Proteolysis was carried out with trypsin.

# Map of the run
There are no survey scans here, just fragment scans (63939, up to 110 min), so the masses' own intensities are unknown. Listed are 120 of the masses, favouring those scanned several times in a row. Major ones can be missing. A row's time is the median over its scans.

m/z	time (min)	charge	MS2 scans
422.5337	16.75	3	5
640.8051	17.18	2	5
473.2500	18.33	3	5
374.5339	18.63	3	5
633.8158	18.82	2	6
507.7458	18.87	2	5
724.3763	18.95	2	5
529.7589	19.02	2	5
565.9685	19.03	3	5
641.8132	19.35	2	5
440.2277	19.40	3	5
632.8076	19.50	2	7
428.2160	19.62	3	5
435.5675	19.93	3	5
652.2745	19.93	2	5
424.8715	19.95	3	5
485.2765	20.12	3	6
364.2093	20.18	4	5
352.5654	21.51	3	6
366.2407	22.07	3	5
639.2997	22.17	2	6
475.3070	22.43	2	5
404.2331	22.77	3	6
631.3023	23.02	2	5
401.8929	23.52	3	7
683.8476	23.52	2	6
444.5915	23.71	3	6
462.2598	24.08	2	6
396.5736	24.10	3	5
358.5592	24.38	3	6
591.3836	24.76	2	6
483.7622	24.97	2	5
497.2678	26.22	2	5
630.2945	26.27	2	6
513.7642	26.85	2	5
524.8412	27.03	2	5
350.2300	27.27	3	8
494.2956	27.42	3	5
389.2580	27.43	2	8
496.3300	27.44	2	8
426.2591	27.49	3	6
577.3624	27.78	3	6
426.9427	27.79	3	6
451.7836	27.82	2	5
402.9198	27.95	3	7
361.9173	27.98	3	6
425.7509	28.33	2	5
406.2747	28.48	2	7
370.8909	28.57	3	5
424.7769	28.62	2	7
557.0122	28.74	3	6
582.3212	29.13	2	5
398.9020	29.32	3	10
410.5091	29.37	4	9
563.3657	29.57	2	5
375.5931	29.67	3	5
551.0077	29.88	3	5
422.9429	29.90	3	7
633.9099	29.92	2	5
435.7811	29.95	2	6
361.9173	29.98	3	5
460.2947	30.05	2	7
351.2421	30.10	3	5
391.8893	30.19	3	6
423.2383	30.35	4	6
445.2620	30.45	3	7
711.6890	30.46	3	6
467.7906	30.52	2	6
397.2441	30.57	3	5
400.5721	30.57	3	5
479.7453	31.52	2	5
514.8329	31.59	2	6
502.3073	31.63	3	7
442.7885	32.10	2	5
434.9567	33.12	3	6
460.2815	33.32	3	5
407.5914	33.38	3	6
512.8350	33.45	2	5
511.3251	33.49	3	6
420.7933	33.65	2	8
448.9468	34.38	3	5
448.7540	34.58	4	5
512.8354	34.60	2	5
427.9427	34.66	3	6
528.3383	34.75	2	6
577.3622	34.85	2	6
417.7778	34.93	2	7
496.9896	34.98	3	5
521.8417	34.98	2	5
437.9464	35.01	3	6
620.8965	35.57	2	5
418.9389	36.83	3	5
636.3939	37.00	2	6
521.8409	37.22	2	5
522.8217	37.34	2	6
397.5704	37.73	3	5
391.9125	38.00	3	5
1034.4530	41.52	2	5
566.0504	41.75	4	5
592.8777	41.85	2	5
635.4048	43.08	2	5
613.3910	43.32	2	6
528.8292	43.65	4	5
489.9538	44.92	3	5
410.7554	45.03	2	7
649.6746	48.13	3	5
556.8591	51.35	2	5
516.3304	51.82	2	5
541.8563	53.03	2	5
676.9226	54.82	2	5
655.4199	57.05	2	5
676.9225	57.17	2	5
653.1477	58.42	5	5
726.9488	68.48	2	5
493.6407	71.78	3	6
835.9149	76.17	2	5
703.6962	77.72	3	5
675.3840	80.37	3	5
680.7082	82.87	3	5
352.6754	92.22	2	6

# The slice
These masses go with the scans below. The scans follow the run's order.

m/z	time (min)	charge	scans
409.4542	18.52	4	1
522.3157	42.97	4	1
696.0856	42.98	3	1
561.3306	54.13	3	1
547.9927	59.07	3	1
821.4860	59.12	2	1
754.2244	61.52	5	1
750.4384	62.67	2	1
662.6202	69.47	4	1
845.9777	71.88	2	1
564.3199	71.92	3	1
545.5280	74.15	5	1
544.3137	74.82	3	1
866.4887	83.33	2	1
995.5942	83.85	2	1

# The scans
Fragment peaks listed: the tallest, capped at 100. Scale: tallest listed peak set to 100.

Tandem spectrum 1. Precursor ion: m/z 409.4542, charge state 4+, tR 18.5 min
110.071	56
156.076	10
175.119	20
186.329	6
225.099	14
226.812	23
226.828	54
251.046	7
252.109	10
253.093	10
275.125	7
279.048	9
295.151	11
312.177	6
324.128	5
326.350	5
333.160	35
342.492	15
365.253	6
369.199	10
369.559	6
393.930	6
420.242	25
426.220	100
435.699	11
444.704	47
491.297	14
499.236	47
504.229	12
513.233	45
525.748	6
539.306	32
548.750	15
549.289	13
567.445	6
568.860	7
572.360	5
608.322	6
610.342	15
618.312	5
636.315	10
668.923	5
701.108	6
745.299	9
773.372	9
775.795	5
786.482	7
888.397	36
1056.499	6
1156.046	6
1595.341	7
Labelled peaks: y4+ = 426.220 | imm H = 110.071 | b5++ = 444.704 | b6++ = 513.233 | b5+ = 888.397 | y5+ = 539.306 | b1+ = 420.242 | y1+ = 175.119 | y6+ = 610.342 | b6+++ = 342.492 | b7++ = 548.750 | internal SH = 225.099 | b2+ = 549.289 | b6-H2O++ = 504.229 | b5-H2O++ = 435.699 | y2-NH3+ = 295.151 | internal GGH = 252.109 | b3+ = 636.315 | internal HD = 253.093 | y3+ = 369.199 | b4+ = 773.372 | y2+ = 312.177 | a3+ = 608.322 | internal DHA = 324.128
Candidate sequences:
1) [TMTpro]-DESHDHAIGGHR - 99%

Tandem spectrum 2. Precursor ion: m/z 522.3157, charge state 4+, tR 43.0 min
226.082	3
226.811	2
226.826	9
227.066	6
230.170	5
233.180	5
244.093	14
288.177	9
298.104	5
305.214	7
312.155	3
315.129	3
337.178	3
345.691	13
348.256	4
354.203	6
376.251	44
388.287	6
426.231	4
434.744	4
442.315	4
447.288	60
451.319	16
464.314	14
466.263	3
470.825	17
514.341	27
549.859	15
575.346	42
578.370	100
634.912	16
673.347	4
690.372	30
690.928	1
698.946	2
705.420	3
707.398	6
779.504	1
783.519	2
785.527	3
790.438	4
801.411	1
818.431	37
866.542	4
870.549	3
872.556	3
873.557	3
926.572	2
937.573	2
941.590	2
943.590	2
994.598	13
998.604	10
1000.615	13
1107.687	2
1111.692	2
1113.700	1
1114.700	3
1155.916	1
Labelled peaks: y6++ = 578.370 | b2+ = 447.288 | b1+ = 376.251 | b3+ = 575.346 | b5+ = 818.431 | b4+ = 690.372 | y4++ = 514.341 | y3++ = 470.825 | y1+ = 451.319 | y7++ = 634.912 | y5++ = 549.859 | internal QD = 244.093 | intact tag = 305.214 | a5+ = 790.438 | a1+ = 348.256 | b4-NH3+ = 673.347 | y2++ = 442.315 | internal AQD = 315.129 | y8++ = 698.946 | b5-NH3+ = 801.411
Candidate sequences:
1) [TMTpro]-AAQDQIGASGK[TMTpro]K[TMTpro] - 99%

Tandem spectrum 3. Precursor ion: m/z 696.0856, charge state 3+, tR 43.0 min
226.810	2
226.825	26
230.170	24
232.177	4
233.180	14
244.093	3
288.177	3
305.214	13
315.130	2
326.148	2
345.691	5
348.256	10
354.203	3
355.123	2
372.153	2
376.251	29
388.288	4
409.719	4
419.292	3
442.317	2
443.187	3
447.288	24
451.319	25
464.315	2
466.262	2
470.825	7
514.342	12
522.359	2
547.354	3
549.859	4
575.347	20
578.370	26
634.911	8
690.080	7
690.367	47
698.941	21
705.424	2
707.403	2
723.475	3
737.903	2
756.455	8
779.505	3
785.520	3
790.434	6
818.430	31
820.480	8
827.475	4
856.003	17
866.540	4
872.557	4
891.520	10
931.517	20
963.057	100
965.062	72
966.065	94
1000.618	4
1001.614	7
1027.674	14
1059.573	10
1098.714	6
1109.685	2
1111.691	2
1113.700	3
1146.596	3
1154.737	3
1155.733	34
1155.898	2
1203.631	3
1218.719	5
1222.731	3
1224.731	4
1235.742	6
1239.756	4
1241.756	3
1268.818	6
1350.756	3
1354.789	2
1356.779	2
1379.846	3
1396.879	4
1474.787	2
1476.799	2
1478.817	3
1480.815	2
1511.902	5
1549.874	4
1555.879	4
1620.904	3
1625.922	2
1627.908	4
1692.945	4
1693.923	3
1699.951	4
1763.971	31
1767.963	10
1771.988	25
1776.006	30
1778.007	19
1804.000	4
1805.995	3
The same neutral mass as scan 2, at another charge and at about the same time. Recurring here: that scan's y1+, y2++, y3++, y4++, y5++, y6++, y7++ and y8++.
Labelled peaks: b4+ = 690.367 | y6+ = 1155.733 | b5+ = 818.430 | b1+ = 376.251 | y6++ = 578.370 | y1+ = 451.319 | b2+ = 447.288 | y8++ = 698.941 | b3+ = 575.347 | b6+ = 931.517 | y11++ = 856.003 | y4+ = 1027.674 | intact tag = 305.214 | y4++ = 514.342 | a1+ = 348.256 | b8+ = 1059.573 | y9++ = 756.455 | y7++ = 634.911 | y10++ = 820.480 | y3++ = 470.825 | prec-H2O+++ = 690.080 | y7+ = 1268.818 | y5+ = 1098.714 | a5+ = 790.434 | y9+ = 1511.902 | y5++ = 549.859 | y8+ = 1396.879 | y8-NH3+ = 1379.846 | b9+ = 1146.596 | internal AQDQ = 443.187 | a2+ = 419.292 | b10+ = 1203.631 | a3+ = 547.354 | y2++ = 442.317 | internal AQD = 315.130 | internal QDQ = 372.153
Candidate sequences:
1) [TMTpro]-AAQDQIGASGK[TMTpro]K[TMTpro] - 99%

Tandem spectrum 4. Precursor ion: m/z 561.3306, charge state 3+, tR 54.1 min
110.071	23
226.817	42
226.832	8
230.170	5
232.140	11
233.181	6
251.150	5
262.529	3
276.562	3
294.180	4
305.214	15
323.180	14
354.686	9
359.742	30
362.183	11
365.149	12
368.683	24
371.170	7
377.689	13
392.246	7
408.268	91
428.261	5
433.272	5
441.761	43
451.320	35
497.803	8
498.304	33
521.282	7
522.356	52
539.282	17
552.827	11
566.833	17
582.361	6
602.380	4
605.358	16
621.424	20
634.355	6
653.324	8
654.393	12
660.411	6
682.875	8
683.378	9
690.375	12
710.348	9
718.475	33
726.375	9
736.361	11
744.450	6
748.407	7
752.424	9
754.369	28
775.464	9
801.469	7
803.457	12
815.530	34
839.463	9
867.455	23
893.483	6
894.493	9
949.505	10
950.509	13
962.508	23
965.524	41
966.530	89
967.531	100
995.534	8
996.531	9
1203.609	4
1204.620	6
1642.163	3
Labelled peaks: y5++ = 408.268 | y2+ = 522.356 | y1+ = 451.320 | y5+ = 815.530 | y4+ = 718.475 | y4++ = 359.742 | b4+ = 754.369 | b5+ = 867.455 | y3+ = 621.424 | b2+ = 539.282 | intact tag = 305.214 | b4-CH4SO+ = 690.375 | b5-CH4SO+ = 803.457 | b4-H2O+ = 736.361 | a4+ = 726.375 | a5+ = 839.463 | b3+ = 653.324 | b1+ = 392.246 | internal PPV = 294.180
Candidate sequences:
1) [TMTpro]-SM[Oxidation]NTLPPVAK[TMTpro] - 99%

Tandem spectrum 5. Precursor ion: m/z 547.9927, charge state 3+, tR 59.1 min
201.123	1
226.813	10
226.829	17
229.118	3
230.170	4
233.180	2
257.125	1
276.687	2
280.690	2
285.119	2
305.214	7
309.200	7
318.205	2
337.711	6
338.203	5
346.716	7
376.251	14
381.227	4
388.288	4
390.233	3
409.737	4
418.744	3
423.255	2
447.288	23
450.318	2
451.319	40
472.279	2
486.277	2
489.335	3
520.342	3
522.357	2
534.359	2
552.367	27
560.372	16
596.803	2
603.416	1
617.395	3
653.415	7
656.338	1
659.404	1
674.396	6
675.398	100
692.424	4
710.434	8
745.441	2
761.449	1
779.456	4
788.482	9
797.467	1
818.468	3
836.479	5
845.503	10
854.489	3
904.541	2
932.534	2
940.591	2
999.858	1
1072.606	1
Labelled peaks: b4+ = 675.398 | y1+ = 451.319 | y2+ = 552.367 | b2+ = 447.288 | b3+ = 560.372 | b1+ = 376.251 | b6+ = 845.503 | b5+ = 788.482 | y4+ = 710.434 | y3+ = 653.415 | y4-H2O++ = 346.716 | intact tag = 305.214 | y6-H2O+ = 836.479 | y5-H2O+ = 779.456 | y4-H2O+ = 692.424 | y6-H2O++ = 418.744 | y6+ = 854.489 | internal LD = 229.118 | y5-H2O++ = 390.233 | y2-H2O+ = 534.359 | y2++ = 276.687 | y3-H2O++ = 318.205 | b7+ = 932.534 | a7+ = 904.541 | y5+ = 797.467 | internal LD-CO = 201.123
Candidate sequences:
1) [TMTpro]-AALDLGSGTTK[TMTpro] - 99%

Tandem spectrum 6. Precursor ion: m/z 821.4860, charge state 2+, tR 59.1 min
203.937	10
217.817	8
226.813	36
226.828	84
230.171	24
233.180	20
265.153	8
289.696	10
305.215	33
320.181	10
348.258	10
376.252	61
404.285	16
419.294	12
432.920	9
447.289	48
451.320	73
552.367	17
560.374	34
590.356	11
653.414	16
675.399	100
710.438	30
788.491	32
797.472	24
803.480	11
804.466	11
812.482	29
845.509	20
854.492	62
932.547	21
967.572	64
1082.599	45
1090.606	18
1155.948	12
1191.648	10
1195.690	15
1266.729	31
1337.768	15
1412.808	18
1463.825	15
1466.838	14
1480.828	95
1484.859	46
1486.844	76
Same neutral mass as scan 5, at another charge and at about the same time. Shared peaks include that scan's b6+, b7+, y1+, y2+, y3+, y4+, y5+ and y6+.
Labelled peaks: b4+ = 675.399 | y1+ = 451.320 | y7+ = 967.572 | y6+ = 854.492 | b1+ = 376.252 | b2+ = 447.289 | y8+ = 1082.599 | b3+ = 560.374 | intact tag = 305.215 | b5+ = 788.491 | y10+ = 1266.729 | y4+ = 710.438 | prec-H2O++ = 812.482 | y5+ = 797.472 | b7+ = 932.547 | b6+ = 845.509 | b9+ = 1090.606 | y2+ = 552.367 | y3+ = 653.414 | y9+ = 1195.690 | a2+ = 419.294 | b10+ = 1191.648 | a1+ = 348.258
Candidate sequences:
1) [TMTpro]-AALDLGSGTTK[TMTpro] - 99%

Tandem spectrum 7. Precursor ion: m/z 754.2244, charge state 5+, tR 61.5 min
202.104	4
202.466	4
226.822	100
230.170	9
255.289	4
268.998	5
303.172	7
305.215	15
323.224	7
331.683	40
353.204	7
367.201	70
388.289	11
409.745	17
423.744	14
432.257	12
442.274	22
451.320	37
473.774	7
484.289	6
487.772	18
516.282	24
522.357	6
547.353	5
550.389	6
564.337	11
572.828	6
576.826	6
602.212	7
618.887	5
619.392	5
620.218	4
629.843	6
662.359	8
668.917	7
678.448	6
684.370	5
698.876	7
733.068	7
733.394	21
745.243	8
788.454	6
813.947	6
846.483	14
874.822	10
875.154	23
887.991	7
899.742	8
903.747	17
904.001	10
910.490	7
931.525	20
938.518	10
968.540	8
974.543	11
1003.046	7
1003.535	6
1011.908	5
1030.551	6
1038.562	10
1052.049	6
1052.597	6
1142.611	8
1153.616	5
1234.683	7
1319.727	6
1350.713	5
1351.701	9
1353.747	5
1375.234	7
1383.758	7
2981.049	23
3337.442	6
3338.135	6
Labelled peaks: b4++ = 367.201 | b3++ = 331.683 | y1+ = 451.320 | b7++ = 516.282 | y15+++ iso1 = 875.154 | b1+ = 442.274 | b4+ = 733.394 | y17+++ = 931.525 | b6++ = 487.772 | intact tag = 305.215 | b5++ = 423.744 | b5+ = 846.483 | b6+ = 974.543 | b10+++ = 564.337 | y15+++ = 874.822 | y11++ = 938.518 | y13++ = 1038.562 | b3+ = 662.359 | y7+ = 1142.611 | b2++ = 303.172 | y12++ = 1003.046 | y10++ = 887.991 | b8++ = 572.828 | y3+ = 678.448 | b9++ = 629.843 | y2+ = 550.389 | y19+++ = 1011.908 | internal NK[TMTpro] = 547.353
Candidate sequences:
1) [TMTpro]-HYGALQGLNK[TMTpro]AETAEK[TMTpro]YGDEQVK[TMTpro] at M+1 - 99%

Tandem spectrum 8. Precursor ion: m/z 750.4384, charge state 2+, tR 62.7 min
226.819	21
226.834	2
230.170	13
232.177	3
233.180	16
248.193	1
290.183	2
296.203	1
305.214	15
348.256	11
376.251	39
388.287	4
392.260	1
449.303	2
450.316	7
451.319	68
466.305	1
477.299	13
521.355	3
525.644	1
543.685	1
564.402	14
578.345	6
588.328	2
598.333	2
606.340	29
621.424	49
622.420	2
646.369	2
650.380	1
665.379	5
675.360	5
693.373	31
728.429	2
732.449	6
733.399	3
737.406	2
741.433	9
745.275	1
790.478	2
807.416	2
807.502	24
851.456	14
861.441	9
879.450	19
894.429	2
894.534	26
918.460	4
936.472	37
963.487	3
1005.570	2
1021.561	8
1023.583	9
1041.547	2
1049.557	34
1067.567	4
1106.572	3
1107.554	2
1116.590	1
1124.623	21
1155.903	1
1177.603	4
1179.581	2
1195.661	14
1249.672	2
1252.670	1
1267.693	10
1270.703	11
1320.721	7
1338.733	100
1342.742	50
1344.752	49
Labelled peaks: y1+ = 451.319 | y3+ = 621.424 | b1+ = 376.251 | b6+ = 936.472 | b7+ = 1049.557 | b4+ = 693.373 | b3+ = 606.340 | y5+ = 894.534 | y4+ = 807.502 | y7+ = 1124.623 | b5+ = 879.450 | intact tag = 305.214 | a5+ = 851.456 | y2+ = 564.402 | b2+ = 477.299 | a1+ = 348.256 | prec-H2O++ = 741.433 | y6+ = 1023.583 | b5-H2O+ = 861.441 | a7+ = 1021.561 | a3+ = 578.345 | b4-H2O+ = 675.360 | a4+ = 665.379 | b6-H2O+ = 918.460 | b3-H2O+ = 588.328 | a2+ = 449.303 | y4-NH3+ = 790.478 | y6-H2O+ = 1005.570
Candidate sequences:
1) [TMTpro]-ATESWGIK[TMTpro] - 99%

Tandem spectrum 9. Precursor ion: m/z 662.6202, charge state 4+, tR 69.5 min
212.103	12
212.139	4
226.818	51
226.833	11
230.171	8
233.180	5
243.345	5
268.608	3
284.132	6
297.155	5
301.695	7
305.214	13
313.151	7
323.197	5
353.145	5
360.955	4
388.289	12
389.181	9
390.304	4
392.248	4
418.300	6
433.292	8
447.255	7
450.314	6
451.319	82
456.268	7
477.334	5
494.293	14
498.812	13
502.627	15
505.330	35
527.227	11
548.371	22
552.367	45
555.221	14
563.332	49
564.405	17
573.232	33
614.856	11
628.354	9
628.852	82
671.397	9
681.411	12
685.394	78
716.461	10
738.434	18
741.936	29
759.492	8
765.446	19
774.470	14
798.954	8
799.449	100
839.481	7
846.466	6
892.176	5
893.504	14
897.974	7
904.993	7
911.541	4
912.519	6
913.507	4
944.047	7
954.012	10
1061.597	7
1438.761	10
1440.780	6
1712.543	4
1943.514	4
Labelled peaks: b8++ = 799.449 | y1+ = 451.319 | b5++ = 628.852 | b6++ = 685.394 | b4++ = 563.332 | y2+ = 552.367 | b7++ = 741.936 | y4+ = 738.434 | intact tag = 305.214 | b3++ = 498.812 | internal PN = 212.103 | y3+ = 681.411 | b2++ = 433.292 | b10++ = 904.993 | internal PNT = 313.151 | y5+ = 839.481
Candidate sequences:
1) [TMTpro]-QK[TMTpro]MEMLIDPNTGETK[TMTpro] - 99%

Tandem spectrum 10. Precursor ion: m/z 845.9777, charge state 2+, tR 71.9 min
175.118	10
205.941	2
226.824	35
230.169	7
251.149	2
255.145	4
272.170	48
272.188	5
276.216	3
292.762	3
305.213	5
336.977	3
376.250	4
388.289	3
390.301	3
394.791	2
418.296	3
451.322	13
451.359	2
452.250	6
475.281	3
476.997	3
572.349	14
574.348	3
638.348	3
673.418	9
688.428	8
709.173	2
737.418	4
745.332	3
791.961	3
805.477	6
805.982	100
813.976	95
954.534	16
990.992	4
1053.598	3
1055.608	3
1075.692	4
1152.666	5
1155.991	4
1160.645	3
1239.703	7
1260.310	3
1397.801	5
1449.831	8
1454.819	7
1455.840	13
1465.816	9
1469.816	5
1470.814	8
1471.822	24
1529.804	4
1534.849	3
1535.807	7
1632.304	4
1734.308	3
Labelled peaks: prec-CH4SO++ = 813.976 | y9+ = 954.534 | y5+ = 572.349 | y1+ = 175.118 | b4-CH4SO+ = 673.418 | y12+ = 1239.703 | b1+ = 452.250 | intact tag = 305.213 | y11+ = 1152.666 | b4+ = 737.418 | y10+ = 1053.598 | b3-CH4SO+ = 574.348 | b8-CH4SO+ = 1055.608 | b3+ = 638.348 | b2-CH4SO+ = 475.281
Candidate sequences:
1) [TMTpro]-M[Oxidation]SVVPVADVLQGR - 90%

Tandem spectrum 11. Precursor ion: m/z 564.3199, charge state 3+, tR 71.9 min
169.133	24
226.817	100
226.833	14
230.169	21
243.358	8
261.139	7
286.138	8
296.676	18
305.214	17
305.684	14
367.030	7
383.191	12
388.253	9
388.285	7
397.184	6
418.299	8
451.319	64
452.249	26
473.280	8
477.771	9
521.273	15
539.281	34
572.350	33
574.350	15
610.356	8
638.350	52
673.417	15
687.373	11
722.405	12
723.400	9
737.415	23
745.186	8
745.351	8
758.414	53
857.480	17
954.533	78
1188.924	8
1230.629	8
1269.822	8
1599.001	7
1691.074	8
Same neutral mass as scan 10, at another charge and at about the same time. Shared peaks include that scan's b1+, b3+, b4+, y5+ and y9+.
Labelled peaks: y9+ = 954.533 | y7+ = 758.414 | b3+ = 638.350 | b2+ = 539.281 | y5+ = 572.350 | b1+ = 452.249 | b4+ = 737.415 | intact tag = 305.214 | y8+ = 857.480 | b4-CH4SO+ = 673.417 | b3-CH4SO+ = 574.350 | b2-H2O+ = 521.273 | internal PVAD = 383.191 | y6+ = 687.373 | y9++ = 477.771 | y4+ = 473.280 | a3+ = 610.356 | internal VAD = 286.138
Candidate sequences:
1) [TMTpro]-M[Oxidation]SVVPVADVLQGR - 99%

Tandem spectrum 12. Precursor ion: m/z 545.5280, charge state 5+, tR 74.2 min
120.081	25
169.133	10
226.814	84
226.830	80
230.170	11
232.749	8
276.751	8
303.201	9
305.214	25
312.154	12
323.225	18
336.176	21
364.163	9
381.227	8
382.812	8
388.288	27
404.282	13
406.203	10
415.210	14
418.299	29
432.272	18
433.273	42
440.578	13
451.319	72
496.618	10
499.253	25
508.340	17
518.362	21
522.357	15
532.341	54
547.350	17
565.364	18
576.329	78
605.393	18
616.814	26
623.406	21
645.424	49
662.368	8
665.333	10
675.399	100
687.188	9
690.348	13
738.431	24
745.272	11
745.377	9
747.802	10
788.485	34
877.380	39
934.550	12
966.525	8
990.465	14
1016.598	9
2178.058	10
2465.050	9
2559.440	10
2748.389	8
Labelled peaks: b4+ = 675.399 | b3+ = 576.329 | y1+ = 451.319 | b5+ = 788.485 | intact tag = 305.214 | y4+ = 738.431 | y3+ = 623.406 | y3-H2O+ = 605.393 | y2+ = 522.357 | b1+ = 404.282 | y6+ = 934.550 | internal PVD = 312.154 | y3-H2O++ = 303.201 | b7+ = 1016.598
Candidate sequences:
1) [TMTpro]-VGDVILDVNK[TMTpro]QPVDTAK[TMTpro] - 99%

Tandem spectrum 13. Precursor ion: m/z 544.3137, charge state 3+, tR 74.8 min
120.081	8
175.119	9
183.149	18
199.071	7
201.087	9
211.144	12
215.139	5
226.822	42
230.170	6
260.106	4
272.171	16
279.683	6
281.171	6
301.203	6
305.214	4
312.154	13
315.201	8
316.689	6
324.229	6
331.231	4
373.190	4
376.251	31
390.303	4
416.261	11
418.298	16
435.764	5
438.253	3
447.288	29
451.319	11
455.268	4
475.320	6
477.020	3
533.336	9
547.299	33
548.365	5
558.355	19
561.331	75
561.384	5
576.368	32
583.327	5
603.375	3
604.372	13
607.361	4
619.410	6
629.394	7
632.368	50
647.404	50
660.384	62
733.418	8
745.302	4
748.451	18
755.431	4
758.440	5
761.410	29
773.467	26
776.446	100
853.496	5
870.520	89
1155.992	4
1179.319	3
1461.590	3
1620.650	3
Labelled peaks: y7+ = 870.520 | b3+ = 561.331 | y5+ = 660.384 | b4+ = 632.368 | y4+ = 547.299 | b1+ = 376.251 | b5+ = 761.410 | b2+ = 447.288 | y6+ = 773.467 | internal PL-CO = 183.149 | a4+ = 604.372 | internal PL = 211.144 | y3+ = 416.261 | internal AE = 201.087 | y1+ = 175.119 | a3+ = 533.336 | a5+ = 733.418 | internal PLL = 324.229 | internal PLLMQ = 583.327 | y7-NH3+ = 853.496 | y7++ = 435.764 | intact tag = 305.214 | internal LMQ = 373.190 | internal MQ = 260.106 | internal PLLM = 455.268
Candidate sequences:
1) [TMTpro]-AANAEPLLMQIR - 99%

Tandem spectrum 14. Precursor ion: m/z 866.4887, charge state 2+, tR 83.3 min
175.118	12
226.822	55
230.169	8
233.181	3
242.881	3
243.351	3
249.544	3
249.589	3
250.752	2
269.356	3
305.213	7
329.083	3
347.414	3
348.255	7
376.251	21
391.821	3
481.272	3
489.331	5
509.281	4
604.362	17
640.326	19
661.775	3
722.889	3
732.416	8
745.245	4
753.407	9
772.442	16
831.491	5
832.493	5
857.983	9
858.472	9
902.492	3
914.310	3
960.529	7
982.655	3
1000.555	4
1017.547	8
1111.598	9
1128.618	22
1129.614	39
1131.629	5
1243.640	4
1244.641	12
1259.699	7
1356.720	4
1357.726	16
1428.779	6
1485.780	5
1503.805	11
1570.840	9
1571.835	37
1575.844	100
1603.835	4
Labelled peaks: y9+ = 1128.618 | b1+ = 376.251 | b3+ = 604.362 | y6+ = 772.442 | y1+ = 175.118 | prec-NH3++ = 857.983 | y9-NH3+ = 1111.598 | b4+ = 732.416 | b7+ = 1017.547 | a1+ = 348.255 | b6+ = 960.529 | intact tag = 305.213 | b2+ = 489.331 | b5+ iso1 = 832.493 | b5+ = 831.491 | y10+ = 1243.640 | y11+ = 1356.720 | y8+ = 1000.555
Candidate sequences:
1) [TMTpro]-ALDQVEGLQWIR - 99%

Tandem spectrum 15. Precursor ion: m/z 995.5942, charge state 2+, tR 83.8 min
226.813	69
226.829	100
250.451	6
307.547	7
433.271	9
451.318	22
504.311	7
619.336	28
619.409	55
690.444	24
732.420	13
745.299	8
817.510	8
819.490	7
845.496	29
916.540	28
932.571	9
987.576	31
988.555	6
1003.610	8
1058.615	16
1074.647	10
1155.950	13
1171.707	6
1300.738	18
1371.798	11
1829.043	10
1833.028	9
Labelled peaks: y3+ = 619.409 | b7+ = 987.576 | b5+ = 845.496 | b6+ = 916.540 | b3+ = 619.336 | y4+ = 690.444 | y1+ = 451.318 | b10+ = 1300.738 | b8+ = 1058.615 | b4+ = 732.420 | y8+ = 1074.647 | b1+ = 433.271 | y6+ = 932.571 | a5+ = 817.510 | y7+ = 1003.610 | b2+ = 504.311 | y5+ = 819.490 | b9+ = 1171.707
Candidate sequences:
1) [TMTpro]-QADLLAAALEAPAK[TMTpro] - 99%

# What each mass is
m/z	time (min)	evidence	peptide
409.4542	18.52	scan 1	[TMTpro]-DESHDHAIGGHR
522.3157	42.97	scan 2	[TMTpro]-AAQDQIGASGK[TMTpro]K[TMTpro]
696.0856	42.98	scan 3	[TMTpro]-AAQDQIGASGK[TMTpro]K[TMTpro]
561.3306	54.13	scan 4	[TMTpro]-SM[Oxidation]NTLPPVAK[TMTpro]
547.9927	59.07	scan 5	[TMTpro]-AALDLGSGTTK[TMTpro]
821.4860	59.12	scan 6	[TMTpro]-AALDLGSGTTK[TMTpro]
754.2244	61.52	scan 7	[TMTpro]-HYGALQGLNK[TMTpro]AETAEK[TMTpro]YGDEQVK[TMTpro] at M+1
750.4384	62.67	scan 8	[TMTpro]-ATESWGIK[TMTpro]
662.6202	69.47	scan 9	[TMTpro]-QK[TMTpro]MEMLIDPNTGETK[TMTpro]
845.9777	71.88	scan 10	[TMTpro]-M[Oxidation]SVVPVADVLQGR
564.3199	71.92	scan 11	[TMTpro]-M[Oxidation]SVVPVADVLQGR
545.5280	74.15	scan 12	[TMTpro]-VGDVILDVNK[TMTpro]QPVDTAK[TMTpro]
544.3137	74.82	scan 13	[TMTpro]-AANAEPLLMQIR
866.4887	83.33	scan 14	[TMTpro]-ALDQVEGLQWIR
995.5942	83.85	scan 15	[TMTpro]-QADLLAAALEAPAK[TMTpro]